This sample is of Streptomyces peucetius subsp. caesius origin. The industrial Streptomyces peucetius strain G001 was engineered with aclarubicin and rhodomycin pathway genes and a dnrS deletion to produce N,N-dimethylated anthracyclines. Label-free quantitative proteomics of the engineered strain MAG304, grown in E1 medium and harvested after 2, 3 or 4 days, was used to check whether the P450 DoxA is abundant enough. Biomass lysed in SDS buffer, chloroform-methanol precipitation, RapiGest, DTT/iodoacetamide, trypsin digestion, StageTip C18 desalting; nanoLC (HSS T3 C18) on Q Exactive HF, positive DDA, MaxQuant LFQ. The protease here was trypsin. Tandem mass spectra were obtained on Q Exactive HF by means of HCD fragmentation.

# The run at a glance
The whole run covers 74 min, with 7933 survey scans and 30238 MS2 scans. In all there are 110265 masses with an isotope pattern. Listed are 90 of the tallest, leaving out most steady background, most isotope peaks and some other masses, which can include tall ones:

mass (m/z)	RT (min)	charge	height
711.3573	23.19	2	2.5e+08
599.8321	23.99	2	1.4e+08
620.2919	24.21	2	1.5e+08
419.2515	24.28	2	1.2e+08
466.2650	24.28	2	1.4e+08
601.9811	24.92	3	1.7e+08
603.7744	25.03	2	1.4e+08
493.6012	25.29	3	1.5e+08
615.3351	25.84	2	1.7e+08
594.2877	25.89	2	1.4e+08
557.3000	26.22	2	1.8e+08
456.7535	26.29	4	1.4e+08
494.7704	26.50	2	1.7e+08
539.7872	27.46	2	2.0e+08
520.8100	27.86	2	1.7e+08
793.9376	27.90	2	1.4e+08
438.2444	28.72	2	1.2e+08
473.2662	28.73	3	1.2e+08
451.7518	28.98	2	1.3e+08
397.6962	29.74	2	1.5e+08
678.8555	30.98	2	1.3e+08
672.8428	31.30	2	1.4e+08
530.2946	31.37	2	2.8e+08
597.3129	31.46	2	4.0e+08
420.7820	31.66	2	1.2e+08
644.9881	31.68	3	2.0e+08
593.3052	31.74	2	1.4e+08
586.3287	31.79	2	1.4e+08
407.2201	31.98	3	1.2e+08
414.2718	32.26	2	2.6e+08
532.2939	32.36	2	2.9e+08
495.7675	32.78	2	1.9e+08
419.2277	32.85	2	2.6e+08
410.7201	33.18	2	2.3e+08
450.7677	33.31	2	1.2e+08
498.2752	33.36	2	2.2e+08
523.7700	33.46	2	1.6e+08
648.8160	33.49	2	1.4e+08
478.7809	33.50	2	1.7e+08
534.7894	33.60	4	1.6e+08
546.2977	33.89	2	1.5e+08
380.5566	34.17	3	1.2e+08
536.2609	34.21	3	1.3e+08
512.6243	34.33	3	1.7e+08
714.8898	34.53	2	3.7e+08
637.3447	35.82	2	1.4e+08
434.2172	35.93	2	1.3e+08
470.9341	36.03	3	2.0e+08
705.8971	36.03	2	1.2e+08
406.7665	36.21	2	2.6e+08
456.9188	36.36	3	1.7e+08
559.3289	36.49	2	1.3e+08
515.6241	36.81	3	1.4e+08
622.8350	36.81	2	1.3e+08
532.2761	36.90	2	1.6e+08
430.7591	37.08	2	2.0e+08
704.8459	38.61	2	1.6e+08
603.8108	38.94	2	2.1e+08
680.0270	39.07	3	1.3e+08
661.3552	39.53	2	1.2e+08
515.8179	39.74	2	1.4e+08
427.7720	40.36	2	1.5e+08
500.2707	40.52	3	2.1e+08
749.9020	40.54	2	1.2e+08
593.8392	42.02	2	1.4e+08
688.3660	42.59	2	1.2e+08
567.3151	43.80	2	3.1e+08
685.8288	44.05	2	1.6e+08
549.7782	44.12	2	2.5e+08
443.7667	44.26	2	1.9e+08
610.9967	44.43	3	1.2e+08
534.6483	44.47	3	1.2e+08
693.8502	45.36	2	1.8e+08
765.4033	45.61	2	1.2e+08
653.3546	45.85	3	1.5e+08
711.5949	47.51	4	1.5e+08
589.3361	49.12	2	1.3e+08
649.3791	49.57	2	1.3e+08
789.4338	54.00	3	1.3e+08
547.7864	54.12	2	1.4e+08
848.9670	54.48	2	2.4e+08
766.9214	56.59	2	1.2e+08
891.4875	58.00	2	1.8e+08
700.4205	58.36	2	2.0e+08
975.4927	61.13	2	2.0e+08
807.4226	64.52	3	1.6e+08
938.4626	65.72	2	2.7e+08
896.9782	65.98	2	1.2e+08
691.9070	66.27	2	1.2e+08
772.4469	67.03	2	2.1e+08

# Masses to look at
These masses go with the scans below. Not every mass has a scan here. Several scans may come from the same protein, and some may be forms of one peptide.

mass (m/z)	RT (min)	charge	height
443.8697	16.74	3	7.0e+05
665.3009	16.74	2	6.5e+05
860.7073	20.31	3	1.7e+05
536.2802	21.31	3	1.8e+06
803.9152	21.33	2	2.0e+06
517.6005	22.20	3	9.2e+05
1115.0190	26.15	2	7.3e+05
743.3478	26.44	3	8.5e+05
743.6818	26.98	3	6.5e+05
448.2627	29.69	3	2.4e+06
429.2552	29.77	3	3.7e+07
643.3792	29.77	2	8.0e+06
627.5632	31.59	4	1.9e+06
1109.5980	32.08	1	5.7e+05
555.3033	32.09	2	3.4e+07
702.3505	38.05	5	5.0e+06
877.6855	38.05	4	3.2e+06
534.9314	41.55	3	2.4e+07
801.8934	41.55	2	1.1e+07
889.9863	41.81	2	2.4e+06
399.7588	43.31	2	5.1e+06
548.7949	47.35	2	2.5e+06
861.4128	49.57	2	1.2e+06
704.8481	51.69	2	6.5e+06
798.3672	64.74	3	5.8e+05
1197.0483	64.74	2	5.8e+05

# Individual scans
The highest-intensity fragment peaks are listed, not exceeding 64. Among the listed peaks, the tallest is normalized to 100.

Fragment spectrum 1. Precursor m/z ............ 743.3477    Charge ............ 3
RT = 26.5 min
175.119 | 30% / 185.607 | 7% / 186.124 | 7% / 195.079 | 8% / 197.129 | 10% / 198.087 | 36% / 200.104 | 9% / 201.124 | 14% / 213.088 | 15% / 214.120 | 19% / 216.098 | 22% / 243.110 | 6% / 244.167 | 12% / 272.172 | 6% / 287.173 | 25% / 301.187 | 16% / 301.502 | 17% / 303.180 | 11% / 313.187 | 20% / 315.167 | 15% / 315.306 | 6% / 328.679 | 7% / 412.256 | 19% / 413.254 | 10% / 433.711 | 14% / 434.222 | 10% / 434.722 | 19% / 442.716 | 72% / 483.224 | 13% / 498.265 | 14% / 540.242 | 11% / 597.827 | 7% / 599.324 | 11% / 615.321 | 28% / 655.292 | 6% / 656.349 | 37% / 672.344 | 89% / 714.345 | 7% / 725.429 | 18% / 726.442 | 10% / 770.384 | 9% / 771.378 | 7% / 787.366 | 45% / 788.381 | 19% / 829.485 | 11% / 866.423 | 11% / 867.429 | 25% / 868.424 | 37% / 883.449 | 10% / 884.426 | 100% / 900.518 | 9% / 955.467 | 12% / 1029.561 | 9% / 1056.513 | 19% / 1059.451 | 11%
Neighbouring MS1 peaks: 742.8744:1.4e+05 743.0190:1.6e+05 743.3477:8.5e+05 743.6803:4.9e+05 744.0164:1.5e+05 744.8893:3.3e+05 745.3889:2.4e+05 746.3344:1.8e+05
Candidates, best first:
1. GSAVNQDGASN[Deamidated]GLTAPNGPSQER (prob. 65%)
2. GSAVN[Deamidated]QDGASNGLTAPNGPSQER (prob. 15%)
3. another sequence or form (prob. 20%)
Assignments (first sequence):
175.119 → y1
198.087 → b3-H2O
216.098 → b3
287.173 → a4
315.167 → b4
433.711 → y8-H2O++
442.716 → y8++
540.242 → b6-NH3
787.366 → y7
866.423 → y8-H2O
884.426 → y8
955.467 → y9
1056.513 → y10
1059.451 → b12

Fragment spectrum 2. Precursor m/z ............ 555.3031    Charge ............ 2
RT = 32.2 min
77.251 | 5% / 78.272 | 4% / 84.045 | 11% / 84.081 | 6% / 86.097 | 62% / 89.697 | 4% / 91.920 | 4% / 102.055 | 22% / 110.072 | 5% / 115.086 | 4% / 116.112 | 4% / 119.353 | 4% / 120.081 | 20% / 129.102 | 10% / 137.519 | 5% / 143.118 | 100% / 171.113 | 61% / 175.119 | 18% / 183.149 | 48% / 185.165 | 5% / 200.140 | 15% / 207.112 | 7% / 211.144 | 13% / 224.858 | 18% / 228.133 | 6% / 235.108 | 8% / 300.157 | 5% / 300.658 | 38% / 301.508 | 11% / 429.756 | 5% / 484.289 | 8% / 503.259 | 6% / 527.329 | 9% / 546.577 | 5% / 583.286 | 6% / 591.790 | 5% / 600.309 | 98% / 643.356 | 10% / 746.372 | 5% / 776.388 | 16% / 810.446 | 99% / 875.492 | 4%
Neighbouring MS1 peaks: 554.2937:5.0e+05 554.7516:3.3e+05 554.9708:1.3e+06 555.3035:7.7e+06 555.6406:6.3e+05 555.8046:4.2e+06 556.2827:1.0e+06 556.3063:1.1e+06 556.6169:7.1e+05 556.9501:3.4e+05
Candidates, best first:
1. GLEPIPQAER (prob. 99%)
Assignments:
84.045 → immonium E-H2O
86.097 → immonium L/I
102.055 → immonium E
143.118 → a2
171.113 → b2
175.119 → y1
183.149 → int PI-CO
211.144 → int PI
300.157 → b3
300.658 → y5++
503.259 → y4
583.286 → y5-NH3
600.309 → y5
810.446 → y7

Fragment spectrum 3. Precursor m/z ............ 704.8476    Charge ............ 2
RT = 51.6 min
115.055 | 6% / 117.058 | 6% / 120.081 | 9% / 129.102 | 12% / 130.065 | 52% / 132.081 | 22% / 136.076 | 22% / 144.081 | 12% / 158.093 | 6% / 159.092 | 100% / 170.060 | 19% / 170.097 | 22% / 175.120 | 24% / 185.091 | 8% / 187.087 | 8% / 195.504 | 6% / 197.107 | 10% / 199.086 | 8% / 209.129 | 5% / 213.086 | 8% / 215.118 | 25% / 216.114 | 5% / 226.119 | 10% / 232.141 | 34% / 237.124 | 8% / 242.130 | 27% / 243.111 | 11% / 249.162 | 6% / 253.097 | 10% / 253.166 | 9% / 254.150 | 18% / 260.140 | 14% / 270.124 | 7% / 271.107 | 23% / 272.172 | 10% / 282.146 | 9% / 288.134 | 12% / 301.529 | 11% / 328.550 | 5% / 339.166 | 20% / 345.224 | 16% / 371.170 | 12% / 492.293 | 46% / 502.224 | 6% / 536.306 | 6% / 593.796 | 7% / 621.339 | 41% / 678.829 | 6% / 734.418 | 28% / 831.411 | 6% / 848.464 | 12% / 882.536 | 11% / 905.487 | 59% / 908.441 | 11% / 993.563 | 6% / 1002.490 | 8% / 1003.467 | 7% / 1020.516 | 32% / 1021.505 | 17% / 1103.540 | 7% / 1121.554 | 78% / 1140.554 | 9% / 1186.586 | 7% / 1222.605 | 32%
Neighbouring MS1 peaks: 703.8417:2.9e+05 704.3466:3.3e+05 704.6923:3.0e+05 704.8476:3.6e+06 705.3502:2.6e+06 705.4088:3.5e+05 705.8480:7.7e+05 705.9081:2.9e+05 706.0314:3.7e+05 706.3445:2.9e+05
Candidates, best first:
1. WTTDGNLEFLGR (prob. 99%)
Assignments:
120.081 → immonium F
158.093 → y1-NH3
159.092 → immonium W
175.120 → y1
232.141 → y2
260.140 → a2
270.124 → b2-H2O
288.134 → b2
345.224 → y3
371.170 → b3-H2O
492.293 → y4
621.339 → y5
734.418 → y6
848.464 → y7
905.487 → y8
1002.490 → y9-H2O
1020.516 → y9
1103.540 → y10-H2O
1121.554 → y10
1222.605 → y11

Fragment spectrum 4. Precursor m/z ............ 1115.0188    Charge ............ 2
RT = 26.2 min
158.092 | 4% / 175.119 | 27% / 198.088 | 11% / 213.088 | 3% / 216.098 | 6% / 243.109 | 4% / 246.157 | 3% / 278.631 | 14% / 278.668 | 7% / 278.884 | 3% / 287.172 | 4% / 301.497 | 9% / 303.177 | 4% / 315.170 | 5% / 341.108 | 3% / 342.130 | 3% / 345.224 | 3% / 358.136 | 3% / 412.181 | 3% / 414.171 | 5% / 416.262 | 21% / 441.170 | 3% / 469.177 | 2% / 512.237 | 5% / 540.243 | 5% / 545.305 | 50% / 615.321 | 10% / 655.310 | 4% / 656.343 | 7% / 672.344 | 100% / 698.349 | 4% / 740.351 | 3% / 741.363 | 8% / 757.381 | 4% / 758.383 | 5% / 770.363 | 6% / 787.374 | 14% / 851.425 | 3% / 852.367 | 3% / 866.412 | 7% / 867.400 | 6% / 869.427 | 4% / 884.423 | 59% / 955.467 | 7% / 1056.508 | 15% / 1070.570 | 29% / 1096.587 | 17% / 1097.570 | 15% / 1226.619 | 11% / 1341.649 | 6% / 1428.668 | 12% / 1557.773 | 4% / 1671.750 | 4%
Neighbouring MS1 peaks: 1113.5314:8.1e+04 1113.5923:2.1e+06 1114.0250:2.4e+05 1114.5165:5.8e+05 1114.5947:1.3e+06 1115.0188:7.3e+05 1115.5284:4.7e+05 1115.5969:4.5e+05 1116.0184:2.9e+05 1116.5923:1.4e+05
Candidates, best first:
1. GSAVNQDGASN[Deamidated]GLTAPNGPSQER as its M+1 isotope (prob. 90%)
Assignments:
158.092 → y1-NH3
175.119 → y1
198.088 → b3-H2O
216.098 → b3
287.172 → a4
315.170 → b4
358.136 → int NQD
412.181 → b5-NH3
540.243 → b6-NH3
655.310 → y6-H2O
741.363 → y15-H2O++
770.363 → y16-NH3++
787.374 → y7
866.412 → y8-H2O
867.400 → y8-NH3
884.423 → y8
955.467 → y9
1056.508 → y10
1226.619 → y12
1341.649 → y13
1428.668 → y14
1671.750 → y17

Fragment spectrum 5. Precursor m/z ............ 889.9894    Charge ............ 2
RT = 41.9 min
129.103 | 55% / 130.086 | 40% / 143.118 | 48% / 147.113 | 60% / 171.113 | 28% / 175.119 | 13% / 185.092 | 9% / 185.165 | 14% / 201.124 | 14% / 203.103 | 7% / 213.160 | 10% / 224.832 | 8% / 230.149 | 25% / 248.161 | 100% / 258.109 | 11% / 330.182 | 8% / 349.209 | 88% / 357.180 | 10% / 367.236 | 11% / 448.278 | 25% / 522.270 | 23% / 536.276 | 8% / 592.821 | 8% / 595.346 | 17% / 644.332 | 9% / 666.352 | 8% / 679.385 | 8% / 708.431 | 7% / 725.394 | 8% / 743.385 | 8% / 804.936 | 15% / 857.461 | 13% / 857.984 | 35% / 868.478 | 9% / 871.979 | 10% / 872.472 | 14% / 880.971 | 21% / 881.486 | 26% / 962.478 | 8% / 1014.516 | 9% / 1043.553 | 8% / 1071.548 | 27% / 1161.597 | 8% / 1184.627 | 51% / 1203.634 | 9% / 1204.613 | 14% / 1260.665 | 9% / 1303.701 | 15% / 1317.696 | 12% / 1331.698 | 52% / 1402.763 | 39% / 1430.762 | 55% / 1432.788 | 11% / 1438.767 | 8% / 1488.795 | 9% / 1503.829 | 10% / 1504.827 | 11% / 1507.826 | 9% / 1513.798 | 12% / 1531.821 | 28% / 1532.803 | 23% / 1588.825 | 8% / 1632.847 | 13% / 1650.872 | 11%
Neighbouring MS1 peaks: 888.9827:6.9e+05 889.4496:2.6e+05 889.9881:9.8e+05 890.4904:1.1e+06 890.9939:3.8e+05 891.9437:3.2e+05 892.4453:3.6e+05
Candidates, best first:
1. AVTGSGIAREELFVTTK (prob. 99%)
Assignments:
129.103 → y1-H2O
130.086 → y1-NH3
143.118 → a2
147.113 → y1
171.113 → b2
185.092 → int TT-H2O
201.124 → int VT
203.103 → int TT
230.149 → y2-H2O
248.161 → y2
349.209 → y3
448.278 → y4
536.276 → b11++
592.821 → b12++
595.346 → y5
666.352 → b13++
708.431 → y6
804.936 → y15++
1043.553 → a11
1071.548 → b11
1184.627 → b12
1303.701 → a13
1331.698 → b13
1402.763 → a14
1430.762 → b14
1432.788 → y13-H2O
1503.829 → a15
1504.827 → a15 M+1
1507.826 → y14
1513.798 → b15-H2O
1531.821 → b15

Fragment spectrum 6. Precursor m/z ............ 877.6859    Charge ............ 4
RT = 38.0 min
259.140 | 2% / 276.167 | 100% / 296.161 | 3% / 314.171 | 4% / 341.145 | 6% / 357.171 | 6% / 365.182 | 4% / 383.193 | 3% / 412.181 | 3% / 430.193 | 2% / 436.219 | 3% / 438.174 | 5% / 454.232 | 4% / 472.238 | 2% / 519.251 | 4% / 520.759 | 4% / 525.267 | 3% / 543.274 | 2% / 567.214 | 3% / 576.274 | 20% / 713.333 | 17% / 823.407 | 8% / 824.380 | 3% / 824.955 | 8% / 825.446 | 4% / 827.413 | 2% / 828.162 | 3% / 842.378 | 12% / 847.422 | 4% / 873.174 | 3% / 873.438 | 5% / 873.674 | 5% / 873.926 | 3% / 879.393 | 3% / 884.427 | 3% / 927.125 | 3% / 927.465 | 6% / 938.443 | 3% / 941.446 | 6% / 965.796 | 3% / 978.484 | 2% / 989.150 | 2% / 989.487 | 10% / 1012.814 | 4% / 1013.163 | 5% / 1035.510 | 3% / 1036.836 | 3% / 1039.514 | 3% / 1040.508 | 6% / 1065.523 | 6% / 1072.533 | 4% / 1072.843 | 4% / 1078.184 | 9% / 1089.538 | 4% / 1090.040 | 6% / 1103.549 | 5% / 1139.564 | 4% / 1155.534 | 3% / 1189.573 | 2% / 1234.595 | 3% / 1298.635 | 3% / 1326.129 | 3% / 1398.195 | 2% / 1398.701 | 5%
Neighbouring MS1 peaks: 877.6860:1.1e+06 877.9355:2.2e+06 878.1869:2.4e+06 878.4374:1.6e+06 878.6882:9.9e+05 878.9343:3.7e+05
Candidates, best first:
1. EALSAAADKGDTTVTVGVRPEHFDVVEHGAGDTR (prob. 99%)
Assignments:
259.140 → y2-NH3
276.167 → y2
296.161 → b3-H2O
314.171 → b3
357.171 → y7++
383.193 → b4-H2O
454.232 → b5-H2O
472.238 → b5
519.251 → y5
520.759 → y10++
525.267 → b6-H2O
543.274 → b6
576.274 → y6
713.333 → y7
823.407 → b24+++
824.380 → y8-H2O
842.378 → y8
873.174 → p-H2O++++
873.438 → p-NH3++++
884.427 → y25+++
927.125 → y26+++
927.465 → y26+++ M+1
941.446 → y9
989.150 → y28+++
989.487 → y18++
1012.814 → y29+++
1040.508 → y10
1065.523 → y31+++
1078.184 → b32+++
1089.538 → y20++
1090.040 → y20++ M+1
1103.549 → b22++
1155.534 → y11
1189.573 → y22++
1234.595 → b24++
1326.129 → y25++
1398.195 → b27++
1398.701 → b27++ M+1

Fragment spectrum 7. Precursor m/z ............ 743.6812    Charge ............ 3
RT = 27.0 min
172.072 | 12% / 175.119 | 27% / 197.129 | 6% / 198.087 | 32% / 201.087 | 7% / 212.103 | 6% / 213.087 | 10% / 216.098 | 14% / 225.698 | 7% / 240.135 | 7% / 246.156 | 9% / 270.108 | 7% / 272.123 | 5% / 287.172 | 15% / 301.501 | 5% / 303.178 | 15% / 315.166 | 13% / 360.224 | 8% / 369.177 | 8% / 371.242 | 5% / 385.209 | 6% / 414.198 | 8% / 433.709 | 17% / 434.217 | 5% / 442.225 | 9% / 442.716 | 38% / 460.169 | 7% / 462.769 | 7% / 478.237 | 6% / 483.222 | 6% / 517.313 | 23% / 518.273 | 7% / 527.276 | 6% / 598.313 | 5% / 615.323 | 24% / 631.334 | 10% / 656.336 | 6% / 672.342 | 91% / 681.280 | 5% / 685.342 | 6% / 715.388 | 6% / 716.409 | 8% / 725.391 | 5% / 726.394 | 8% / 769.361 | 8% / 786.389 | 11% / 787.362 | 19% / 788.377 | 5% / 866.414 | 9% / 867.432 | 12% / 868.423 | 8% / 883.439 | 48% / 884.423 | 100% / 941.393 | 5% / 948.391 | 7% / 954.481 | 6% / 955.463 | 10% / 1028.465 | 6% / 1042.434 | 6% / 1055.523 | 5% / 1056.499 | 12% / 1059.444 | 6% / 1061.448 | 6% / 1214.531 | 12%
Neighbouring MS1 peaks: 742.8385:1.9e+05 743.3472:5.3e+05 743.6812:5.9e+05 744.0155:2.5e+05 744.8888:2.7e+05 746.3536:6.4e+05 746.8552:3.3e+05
Candidates, best first:
1. GSAVNQDGASN[Deamidated]GLTAPNGPSQER as its M+1 isotope (prob. 75%)
2. GSAVN[Deamidated]QDGASNGLTAPNGPSQER as its M+1 isotope (prob. 10%)
3. another sequence or form (prob. 15%)
Assignments (first sequence):
175.119 → y1
198.087 → b3-H2O
216.098 → b3
287.172 → a4
315.166 → b4
433.709 → y8-H2O++
442.716 → y8++
478.237 → y9++
769.361 → y7-H2O
787.362 → y7
866.414 → y8-H2O
884.423 → y8
955.463 → y9
1056.499 → y10
1059.444 → b12

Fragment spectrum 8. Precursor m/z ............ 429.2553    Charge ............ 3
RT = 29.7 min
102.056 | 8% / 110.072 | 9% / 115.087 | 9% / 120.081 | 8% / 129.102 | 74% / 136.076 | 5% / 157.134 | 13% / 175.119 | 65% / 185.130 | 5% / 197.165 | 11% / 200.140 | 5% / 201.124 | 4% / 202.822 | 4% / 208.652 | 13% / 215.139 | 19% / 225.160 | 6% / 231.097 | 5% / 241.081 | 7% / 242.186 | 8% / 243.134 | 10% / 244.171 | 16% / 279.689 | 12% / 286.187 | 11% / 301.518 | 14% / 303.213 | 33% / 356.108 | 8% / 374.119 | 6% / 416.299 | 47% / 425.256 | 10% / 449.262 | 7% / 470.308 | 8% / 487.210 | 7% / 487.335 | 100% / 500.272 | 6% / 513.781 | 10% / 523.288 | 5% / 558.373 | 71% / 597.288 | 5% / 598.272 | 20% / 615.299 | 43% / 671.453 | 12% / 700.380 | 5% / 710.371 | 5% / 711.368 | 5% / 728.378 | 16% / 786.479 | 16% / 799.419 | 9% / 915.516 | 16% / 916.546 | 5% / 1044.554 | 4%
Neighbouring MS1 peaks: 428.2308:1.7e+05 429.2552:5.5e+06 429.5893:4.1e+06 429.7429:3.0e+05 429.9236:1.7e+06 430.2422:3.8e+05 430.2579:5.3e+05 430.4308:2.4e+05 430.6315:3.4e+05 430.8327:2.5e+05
Candidates, best first:
1. KLEEDLAAIKR (prob. 99%)
Assignments:
102.056 → immonium E
157.134 → int LA-CO
175.119 → y1
185.130 → int LA
200.140 → y3-NH3++
208.652 → y3++
215.139 → int LE-CO
225.160 → b2-NH3
242.186 → b2
243.134 → int LE
244.171 → y4++
279.689 → y5++
286.187 → y2-NH3
303.213 → y2
356.108 → int EED-H2O
374.119 → int EED
416.299 → y3
449.262 → y8-H2O++
470.308 → y4-NH3
487.335 → y4
500.272 → b4
513.781 → y9-H2O++
558.373 → y5
597.288 → b5-H2O
598.272 → b5-NH3
615.299 → b5
671.453 → y6
710.371 → b6-H2O
711.368 → b6-NH3
728.378 → b6
786.479 → y7
799.419 → b7
915.516 → y8
1044.554 → y9

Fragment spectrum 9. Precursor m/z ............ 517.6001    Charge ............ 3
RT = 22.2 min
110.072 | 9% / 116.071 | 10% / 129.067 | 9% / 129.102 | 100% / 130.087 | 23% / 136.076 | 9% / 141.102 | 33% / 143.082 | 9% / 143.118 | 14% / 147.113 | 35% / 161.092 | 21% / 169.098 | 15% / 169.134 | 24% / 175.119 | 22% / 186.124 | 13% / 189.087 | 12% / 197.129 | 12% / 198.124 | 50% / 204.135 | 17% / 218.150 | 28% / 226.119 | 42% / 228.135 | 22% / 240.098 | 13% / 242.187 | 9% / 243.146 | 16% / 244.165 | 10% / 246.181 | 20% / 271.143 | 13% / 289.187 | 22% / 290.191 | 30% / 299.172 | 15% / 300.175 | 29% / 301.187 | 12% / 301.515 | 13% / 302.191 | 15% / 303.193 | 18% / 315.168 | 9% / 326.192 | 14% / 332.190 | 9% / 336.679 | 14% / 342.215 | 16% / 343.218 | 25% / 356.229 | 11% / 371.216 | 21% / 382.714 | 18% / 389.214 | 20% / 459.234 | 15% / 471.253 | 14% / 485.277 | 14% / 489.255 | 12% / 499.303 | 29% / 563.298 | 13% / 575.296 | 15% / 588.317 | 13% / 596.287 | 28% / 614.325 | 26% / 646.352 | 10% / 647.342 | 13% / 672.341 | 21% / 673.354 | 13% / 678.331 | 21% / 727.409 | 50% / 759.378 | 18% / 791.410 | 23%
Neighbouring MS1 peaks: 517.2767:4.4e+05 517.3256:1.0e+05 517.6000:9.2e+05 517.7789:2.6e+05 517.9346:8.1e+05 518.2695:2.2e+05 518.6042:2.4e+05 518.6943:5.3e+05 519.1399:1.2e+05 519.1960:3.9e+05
Candidates, best first:
1. KLC[Carbamidomethyl]SVAGSTSAQN[Deamidated]VK (prob. 70%)
2. KLC[Carbamidomethyl]SVAGSTSAQ[Deamidated]NVK (prob. 10%)
3. another sequence or form (prob. 20%)
The fragments leave the site open.
Assignments (first sequence):
129.102 → y1-H2O
130.087 → y1-NH3
147.113 → y1
242.187 → b2
246.181 → y2
315.168 → y6-H2O++
489.255 → b4
575.296 → y12++
588.317 → b5
647.342 → y6

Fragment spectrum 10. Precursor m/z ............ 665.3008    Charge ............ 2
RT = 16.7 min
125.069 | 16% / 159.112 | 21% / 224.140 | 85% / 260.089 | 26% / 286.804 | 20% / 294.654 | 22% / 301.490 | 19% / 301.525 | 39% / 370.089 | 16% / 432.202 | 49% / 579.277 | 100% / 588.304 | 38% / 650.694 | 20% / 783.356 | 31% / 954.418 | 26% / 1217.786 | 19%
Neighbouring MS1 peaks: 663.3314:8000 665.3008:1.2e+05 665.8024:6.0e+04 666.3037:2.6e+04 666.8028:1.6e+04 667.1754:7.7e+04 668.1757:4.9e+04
Candidates, best first:
1. GDSVGNPDRPC[Carbamidomethyl]R (prob. 90%)
Assignments:
260.089 → b3
432.202 → y3
579.277 → y10++
588.304 → y4
783.356 → y6-NH3
954.418 → y8-NH3

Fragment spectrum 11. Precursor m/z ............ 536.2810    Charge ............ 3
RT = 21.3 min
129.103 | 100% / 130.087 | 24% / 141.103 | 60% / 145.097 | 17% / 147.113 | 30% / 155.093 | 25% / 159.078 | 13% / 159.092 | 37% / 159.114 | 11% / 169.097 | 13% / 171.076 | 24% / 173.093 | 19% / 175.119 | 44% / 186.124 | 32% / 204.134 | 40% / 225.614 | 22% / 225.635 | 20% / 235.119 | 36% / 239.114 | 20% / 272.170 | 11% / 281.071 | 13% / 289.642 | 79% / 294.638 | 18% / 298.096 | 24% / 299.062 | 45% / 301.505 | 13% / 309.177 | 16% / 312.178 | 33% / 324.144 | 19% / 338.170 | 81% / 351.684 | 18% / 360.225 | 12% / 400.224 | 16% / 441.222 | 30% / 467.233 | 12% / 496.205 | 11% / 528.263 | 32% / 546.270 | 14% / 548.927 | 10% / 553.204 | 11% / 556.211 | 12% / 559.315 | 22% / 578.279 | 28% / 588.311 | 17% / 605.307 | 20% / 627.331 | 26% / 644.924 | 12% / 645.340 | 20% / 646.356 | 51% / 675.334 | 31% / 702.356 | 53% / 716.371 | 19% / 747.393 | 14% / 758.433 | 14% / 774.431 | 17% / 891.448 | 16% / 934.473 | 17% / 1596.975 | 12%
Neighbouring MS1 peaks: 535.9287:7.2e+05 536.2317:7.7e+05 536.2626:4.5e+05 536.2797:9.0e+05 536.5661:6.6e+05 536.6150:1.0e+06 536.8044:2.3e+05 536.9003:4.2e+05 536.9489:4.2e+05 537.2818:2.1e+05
Candidates, best first:
1. [Carbamidomethyl]-KLC[Carbamidomethyl]SVAGSTSAQNVK (prob. 55%)
2. K[Carbamidomethyl]LC[Carbamidomethyl]SVAGSTSAQNVK (prob. 35%)
The fragments leave the site open.
Assignments (first sequence):
129.103 → y1-H2O
130.087 → y1-NH3
141.103 → b2-H2O++
147.113 → y1
186.124 → b1
360.225 → y3
441.222 → b3-H2O
528.263 → b4-H2O
546.270 → b4
559.315 → y5
627.331 → b5-H2O
645.340 → b5
646.356 → y6
702.356 → y14-H2O++
716.371 → b6
747.393 → y7
891.448 → y9

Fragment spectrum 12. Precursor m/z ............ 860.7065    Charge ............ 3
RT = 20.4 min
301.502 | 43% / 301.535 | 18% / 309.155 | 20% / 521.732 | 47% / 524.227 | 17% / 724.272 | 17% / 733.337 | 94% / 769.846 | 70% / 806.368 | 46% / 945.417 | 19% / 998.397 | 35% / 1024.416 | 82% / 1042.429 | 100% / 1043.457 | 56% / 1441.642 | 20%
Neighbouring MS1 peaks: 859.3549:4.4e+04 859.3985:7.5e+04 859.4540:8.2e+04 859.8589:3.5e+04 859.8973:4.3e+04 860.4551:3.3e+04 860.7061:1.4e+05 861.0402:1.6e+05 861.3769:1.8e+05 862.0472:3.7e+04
Candidates, best first:
1. HRDDESSGGTPPGGSTPPDPSDDTAK (prob. 60%)
2. another sequence or form (prob. 40%)
Assignments:
309.155 → int PPGG
521.732 → y10++
524.227 → b4
733.337 → y7
769.846 → y16++
945.417 → y9
1024.416 → b10-H2O
1042.429 → b10
1441.642 → y15

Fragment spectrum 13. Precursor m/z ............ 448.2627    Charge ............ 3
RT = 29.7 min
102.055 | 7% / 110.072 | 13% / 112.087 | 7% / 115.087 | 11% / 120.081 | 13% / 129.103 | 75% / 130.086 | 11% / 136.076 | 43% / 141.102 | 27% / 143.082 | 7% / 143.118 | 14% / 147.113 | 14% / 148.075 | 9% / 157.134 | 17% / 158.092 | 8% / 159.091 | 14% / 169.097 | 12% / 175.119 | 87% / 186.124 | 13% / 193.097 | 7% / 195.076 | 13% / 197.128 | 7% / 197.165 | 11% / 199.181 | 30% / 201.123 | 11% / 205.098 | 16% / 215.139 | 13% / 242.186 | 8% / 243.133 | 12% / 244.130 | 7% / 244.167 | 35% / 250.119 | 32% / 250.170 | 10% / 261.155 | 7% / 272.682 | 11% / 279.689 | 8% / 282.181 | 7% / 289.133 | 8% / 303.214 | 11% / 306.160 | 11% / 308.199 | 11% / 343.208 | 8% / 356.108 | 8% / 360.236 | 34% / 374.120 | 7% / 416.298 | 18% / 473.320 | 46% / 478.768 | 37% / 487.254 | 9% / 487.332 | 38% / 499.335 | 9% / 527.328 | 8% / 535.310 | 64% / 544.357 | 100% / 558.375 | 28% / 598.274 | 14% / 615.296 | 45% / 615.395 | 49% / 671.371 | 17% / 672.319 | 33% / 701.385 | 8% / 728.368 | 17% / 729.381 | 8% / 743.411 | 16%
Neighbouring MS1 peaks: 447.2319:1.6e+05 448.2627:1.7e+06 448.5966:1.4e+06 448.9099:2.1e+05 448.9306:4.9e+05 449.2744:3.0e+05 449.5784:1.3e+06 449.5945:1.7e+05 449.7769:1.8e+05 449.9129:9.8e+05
Against scan 8, the neutral mass is about 57.02 Da heavier. Recurring here: scan 8's b2, b5 and y1. Moved by the same mass, divided by the ion's charge: scan 8's y2 to 360.236, y3 to 473.320, y4 to 544.357, y4++ to 272.682, y5 to 615.395.
Candidates, best first:
1. KLEEDLAAIK[Carbamidomethyl]R (prob. 75%)
2. another sequence or form (prob. 25%)
Assignments:
102.055 → immonium E
112.087 → immonium R-NH3
158.092 → y1-NH3
175.119 → y1
242.186 → b2
272.682 → y4++
308.199 → y5++
343.208 → y2-NH3
356.108 → int EED-H2O
360.236 → y2
374.120 → int EED
473.320 → y3
527.328 → y4-NH3
544.357 → y4
598.274 → b5-NH3
615.296 → b5
615.395 → y5

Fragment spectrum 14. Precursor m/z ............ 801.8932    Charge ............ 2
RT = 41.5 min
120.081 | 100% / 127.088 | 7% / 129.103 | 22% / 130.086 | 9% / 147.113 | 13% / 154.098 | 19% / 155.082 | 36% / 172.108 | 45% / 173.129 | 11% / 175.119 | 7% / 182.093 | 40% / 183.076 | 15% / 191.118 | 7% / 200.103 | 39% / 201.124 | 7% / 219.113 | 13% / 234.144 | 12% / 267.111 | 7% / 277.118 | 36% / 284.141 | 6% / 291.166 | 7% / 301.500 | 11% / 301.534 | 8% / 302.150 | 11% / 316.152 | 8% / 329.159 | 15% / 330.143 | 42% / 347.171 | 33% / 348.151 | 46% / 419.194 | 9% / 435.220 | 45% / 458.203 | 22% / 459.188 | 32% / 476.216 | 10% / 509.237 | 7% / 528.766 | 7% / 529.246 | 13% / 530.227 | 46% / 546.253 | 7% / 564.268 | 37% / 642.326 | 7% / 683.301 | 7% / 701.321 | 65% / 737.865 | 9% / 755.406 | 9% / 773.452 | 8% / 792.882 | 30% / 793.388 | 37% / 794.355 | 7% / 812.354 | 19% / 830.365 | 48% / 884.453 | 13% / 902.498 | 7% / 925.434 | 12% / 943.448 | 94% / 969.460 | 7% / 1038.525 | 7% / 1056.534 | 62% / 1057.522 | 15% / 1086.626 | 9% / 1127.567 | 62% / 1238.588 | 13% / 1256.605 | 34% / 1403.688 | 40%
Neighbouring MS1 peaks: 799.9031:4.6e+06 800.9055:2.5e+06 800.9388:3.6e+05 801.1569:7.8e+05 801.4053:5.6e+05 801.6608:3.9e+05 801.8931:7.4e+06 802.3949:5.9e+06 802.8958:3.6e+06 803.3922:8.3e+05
Candidates, best first:
1. QAFEALLEHESGGSK (prob. 99%)
Assignments:
120.081 → immonium F
129.103 → y1-H2O
130.086 → y1-NH3
147.113 → y1
172.108 → a2
182.093 → b2-H2O
183.076 → b2-NH3
191.118 → int AF-CO
200.103 → b2
219.113 → int AF
234.144 → y2
267.111 → int EH
277.118 → int FE
291.166 → y3
329.159 → b3-H2O
330.143 → b3-NH3
347.171 → b3
419.194 → int AFEA
435.220 → y5
458.203 → b4-H2O
459.188 → b4-NH3
476.216 → b4
509.237 → int LEHE
528.766 → y10++
529.246 → b5-H2O
530.227 → b5-NH3
546.253 → y6-H2O
564.268 → y6
642.326 → b6-H2O
701.321 → y7
737.865 → y14++
755.406 → b7-H2O
792.882 → p-H2O++
793.388 → p-H2O++ M+1
812.354 → y8-H2O
830.365 → y8
884.453 → b8-H2O
925.434 → y9-H2O
943.448 → y9
1038.525 → y10-H2O
1056.534 → y10
1127.567 → y11
1256.605 → y12
1403.688 → y13

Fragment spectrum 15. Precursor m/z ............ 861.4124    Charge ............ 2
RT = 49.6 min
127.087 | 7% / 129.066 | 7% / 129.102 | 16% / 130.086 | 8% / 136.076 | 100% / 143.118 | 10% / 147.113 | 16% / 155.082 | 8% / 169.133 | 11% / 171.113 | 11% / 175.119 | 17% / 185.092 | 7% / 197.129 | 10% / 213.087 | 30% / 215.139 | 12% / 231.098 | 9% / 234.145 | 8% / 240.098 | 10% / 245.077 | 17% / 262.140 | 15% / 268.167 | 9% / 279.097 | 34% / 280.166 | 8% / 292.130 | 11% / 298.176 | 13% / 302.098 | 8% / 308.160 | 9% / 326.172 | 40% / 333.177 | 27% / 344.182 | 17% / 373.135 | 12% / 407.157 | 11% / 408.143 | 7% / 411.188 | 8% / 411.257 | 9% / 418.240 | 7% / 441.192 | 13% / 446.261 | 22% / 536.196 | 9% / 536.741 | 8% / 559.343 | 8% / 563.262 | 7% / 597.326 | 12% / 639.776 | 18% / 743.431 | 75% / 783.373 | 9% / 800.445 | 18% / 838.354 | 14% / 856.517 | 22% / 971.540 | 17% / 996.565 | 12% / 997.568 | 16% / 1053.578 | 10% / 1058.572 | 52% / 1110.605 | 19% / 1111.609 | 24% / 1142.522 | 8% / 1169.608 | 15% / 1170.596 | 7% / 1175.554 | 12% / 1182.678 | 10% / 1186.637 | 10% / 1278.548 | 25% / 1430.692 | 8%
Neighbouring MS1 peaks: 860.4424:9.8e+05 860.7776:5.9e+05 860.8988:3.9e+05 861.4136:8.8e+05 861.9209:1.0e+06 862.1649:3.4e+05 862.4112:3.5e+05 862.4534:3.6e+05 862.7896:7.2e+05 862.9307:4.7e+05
Candidates, best first:
1. GAYDEQSDLPSLLADK (prob. 90%)
Assignments:
129.066 → b2
129.102 → y1-H2O
130.086 → y1-NH3
136.076 → immonium Y
147.113 → y1
185.092 → int PS
245.077 → int DE
262.140 → y2
279.097 → int YD
280.166 → int LPS-H2O
292.130 → b3
298.176 → int LPS
326.172 → int DLP
333.177 → y3
373.135 → int DEQ
407.157 → b4
408.143 → int YDE
411.257 → int LPSL
446.261 → y4
536.196 → b5
559.343 → y5
597.326 → int PSLLAD
743.431 → y7
856.517 → y8
971.540 → y9
1058.572 → y10
1169.608 → y11-NH3
1186.637 → y11
1430.692 → y13

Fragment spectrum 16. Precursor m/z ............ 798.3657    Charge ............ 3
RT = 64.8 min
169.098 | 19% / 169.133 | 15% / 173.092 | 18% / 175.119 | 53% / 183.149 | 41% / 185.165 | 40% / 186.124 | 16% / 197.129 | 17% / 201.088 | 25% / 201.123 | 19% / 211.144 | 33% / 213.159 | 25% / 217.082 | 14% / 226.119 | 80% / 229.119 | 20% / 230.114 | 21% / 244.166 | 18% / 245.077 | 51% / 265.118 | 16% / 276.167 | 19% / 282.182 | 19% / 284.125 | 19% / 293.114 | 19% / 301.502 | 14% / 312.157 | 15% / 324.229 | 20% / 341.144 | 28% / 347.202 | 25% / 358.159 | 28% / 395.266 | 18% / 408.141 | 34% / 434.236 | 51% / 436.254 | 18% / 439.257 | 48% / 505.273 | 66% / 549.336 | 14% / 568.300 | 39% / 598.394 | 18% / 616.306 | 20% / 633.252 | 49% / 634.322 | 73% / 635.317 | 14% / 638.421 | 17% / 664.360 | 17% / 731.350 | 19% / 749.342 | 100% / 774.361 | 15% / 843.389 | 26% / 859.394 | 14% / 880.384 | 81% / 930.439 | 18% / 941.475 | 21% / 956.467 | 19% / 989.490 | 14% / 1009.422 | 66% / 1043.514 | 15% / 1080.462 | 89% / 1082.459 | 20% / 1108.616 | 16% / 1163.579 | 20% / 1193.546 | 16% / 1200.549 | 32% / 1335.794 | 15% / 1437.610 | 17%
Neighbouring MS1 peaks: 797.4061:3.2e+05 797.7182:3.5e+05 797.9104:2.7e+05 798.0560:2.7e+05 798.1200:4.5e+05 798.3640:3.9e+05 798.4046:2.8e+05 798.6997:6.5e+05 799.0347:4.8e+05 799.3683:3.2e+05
Candidates, best first:
1. YEDPQPLLDEIAEMDEASATR (prob. 99%)
Assignments:
173.092 → int AT
175.119 → y1
183.149 → int PL-CO
201.088 → int AE
201.123 → int LD-CO
211.144 → int PL
217.082 → int ED-CO
226.119 → int PQ
229.119 → int LD
230.114 → int ASA
245.077 → int ED
265.118 → a2
276.167 → y2
293.114 → b2
324.229 → int PLL
341.144 → int DPQ
347.202 → y3
358.159 → int LDE
408.141 → b3
434.236 → y4
436.254 → int PQPL
439.257 → int PLLD
505.273 → y5
549.336 → int PQPLL
568.300 → int PLLDE
616.306 → y6-H2O
633.252 → b5
634.322 → y6
749.342 → y7
843.389 → b7
880.384 → y8
956.467 → b8
1009.422 → y9
1080.462 → y10
1193.546 → y11
1200.549 → b10
1437.610 → y13
Probably mixed in: VVREEMDAIGAQEVLLPALLPK [z=3] - y2 244.166, y6 638.421, b7 859.394, b8 930.439, b9 1043.514

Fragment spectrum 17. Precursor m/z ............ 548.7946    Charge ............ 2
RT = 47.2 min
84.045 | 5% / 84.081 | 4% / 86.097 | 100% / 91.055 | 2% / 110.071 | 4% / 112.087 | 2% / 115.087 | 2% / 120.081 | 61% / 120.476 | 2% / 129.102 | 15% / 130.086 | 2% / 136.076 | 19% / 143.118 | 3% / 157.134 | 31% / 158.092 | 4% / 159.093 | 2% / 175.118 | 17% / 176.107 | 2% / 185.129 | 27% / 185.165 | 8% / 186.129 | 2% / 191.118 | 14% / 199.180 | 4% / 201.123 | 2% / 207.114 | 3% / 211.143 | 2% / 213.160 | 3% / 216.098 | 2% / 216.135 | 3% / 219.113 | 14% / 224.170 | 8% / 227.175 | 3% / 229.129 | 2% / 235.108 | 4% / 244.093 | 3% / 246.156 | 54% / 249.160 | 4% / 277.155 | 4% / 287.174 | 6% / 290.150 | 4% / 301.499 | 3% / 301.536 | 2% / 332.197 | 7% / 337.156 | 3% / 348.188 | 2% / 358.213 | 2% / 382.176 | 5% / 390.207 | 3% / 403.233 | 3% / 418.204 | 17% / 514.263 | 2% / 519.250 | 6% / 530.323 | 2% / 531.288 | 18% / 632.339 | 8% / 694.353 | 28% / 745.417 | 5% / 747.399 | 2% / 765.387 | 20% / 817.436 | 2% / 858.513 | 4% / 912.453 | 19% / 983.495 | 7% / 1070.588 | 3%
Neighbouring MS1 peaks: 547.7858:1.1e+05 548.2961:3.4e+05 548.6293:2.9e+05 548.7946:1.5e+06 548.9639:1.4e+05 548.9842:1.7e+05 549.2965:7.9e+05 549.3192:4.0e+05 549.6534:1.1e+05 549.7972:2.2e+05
Candidates, best first:
1. IAFAYLGDAR (prob. 99%)
Assignments:
86.097 → immonium L/I
112.087 → immonium R-NH3
120.081 → immonium F
136.076 → immonium Y
157.134 → a2
158.092 → y1-NH3
175.118 → y1
185.129 → b2
191.118 → int AF-CO
207.114 → int AY-CO
219.113 → int AF
229.129 → y2-NH3
235.108 → int AY
244.093 → int GDA
246.156 → y2
249.160 → int YL-CO
277.155 → int YL
290.150 → int AFA
332.197 → b3
382.176 → int FAY
403.233 → b4
418.204 → y4
514.263 → y5-NH3
531.288 → y5
694.353 → y6
765.387 → y7
912.453 → y8
983.495 → y9

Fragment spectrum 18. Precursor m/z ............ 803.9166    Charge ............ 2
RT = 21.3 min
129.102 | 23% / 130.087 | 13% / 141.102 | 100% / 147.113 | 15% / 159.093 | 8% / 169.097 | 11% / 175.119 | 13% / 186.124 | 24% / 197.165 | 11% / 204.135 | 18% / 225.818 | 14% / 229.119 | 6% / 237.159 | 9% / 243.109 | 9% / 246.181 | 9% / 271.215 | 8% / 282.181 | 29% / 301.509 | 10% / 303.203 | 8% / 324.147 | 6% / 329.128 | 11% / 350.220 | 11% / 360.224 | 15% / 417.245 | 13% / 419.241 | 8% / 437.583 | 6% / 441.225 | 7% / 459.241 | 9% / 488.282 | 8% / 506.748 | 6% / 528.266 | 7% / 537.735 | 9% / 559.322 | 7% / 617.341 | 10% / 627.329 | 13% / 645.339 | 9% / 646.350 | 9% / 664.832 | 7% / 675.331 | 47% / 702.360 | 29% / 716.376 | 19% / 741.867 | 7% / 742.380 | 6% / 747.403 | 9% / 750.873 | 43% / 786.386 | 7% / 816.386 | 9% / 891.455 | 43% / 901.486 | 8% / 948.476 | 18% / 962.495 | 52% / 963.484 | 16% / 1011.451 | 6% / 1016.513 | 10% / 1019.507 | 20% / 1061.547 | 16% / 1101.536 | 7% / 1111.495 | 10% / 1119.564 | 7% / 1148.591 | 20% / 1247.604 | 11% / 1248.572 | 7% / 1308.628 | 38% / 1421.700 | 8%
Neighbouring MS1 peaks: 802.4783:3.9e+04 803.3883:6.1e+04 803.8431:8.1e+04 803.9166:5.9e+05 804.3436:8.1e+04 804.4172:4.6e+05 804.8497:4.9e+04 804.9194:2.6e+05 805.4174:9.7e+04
Candidates, best first:
1. [Carbamidomethyl]-KLC[Carbamidomethyl]SVAGSTSAQNVK (prob. 80%)
2. K[Carbamidomethyl]LC[Carbamidomethyl]SVAGSTSAQNVK (prob. 10%)
The fragments leave the site open.
Assignments (first sequence):
129.102 → y1-H2O
130.087 → y1-NH3
147.113 → y1
186.124 → b1
243.109 → int QN
246.181 → y2
271.215 → a2
282.181 → b2-NH3
360.224 → y3
441.225 → b3-H2O
459.241 → b3
488.282 → y4
528.266 → b4-H2O
559.322 → y5
617.341 → a5
627.329 → b5-H2O
645.339 → b5
646.350 → y6
702.360 → y14-H2O++
716.376 → b6
747.403 → y7
891.455 → y9
962.495 → y10
1061.547 → y11
1101.536 → b11-H2O
1119.564 → b11
1148.591 → y12
1247.604 → b12
1308.628 → y13
1421.700 → y14

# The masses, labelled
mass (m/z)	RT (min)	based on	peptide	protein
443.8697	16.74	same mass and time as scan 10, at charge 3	GDSVGNPDRPC[Carbamidomethyl]R	-
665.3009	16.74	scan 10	GDSVGNPDRPC[Carbamidomethyl]R	-
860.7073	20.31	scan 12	HRDDESSGGTPPGGSTPPDPSDDTAK (uncertain)	-
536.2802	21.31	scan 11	[Carbamidomethyl]-KLC[Carbamidomethyl]SVAGSTSAQNVK (site uncertain)	-
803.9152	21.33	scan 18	[Carbamidomethyl]-KLC[Carbamidomethyl]SVAGSTSAQNVK (site uncertain)	-
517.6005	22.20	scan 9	KLC[Carbamidomethyl]SVAGSTSAQN[Deamidated]VK (uncertain)	-
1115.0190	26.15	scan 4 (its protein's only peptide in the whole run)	GSAVNQDGASN[Deamidated]GLTAPNGPSQER as its M+1 isotope	SDR family NAD(P)-dependent oxidoreductase (A0ABY6IHL6) (rests on one peptide)
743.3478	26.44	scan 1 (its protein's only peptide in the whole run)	GSAVNQDGASN[Deamidated]GLTAPNGPSQER (uncertain)	SDR family NAD(P)-dependent oxidoreductase (A0ABY6IHL6), if the peptide is right (rests on one peptide)
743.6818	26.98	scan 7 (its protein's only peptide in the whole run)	GSAVNQDGASN[Deamidated]GLTAPNGPSQER as its M+1 isotope (uncertain)	SDR family NAD(P)-dependent oxidoreductase (A0ABY6IHL6) (rests on one peptide)
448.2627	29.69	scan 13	KLEEDLAAIK[Carbamidomethyl]R (uncertain)	-
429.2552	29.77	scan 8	KLEEDLAAIKR	-
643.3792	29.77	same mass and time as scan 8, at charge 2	KLEEDLAAIKR	-
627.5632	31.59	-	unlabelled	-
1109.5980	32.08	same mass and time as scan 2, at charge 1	GLEPIPQAER	-
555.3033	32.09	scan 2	GLEPIPQAER	-
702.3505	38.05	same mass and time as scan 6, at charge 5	EALSAAADKGDTTVTVGVRPEHFDVVEHGAGDTR	-
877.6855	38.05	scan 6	EALSAAADKGDTTVTVGVRPEHFDVVEHGAGDTR	-
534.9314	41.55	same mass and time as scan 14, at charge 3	QAFEALLEHESGGSK	-
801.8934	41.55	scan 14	QAFEALLEHESGGSK	-
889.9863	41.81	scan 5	AVTGSGIAREELFVTTK	-
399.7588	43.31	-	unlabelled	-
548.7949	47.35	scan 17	IAFAYLGDAR	-
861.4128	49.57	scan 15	GAYDEQSDLPSLLADK	-
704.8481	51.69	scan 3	WTTDGNLEFLGR	-
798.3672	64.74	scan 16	YEDPQPLLDEIAEMDEASATR	-
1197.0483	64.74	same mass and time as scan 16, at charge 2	YEDPQPLLDEIAEMDEASATR	-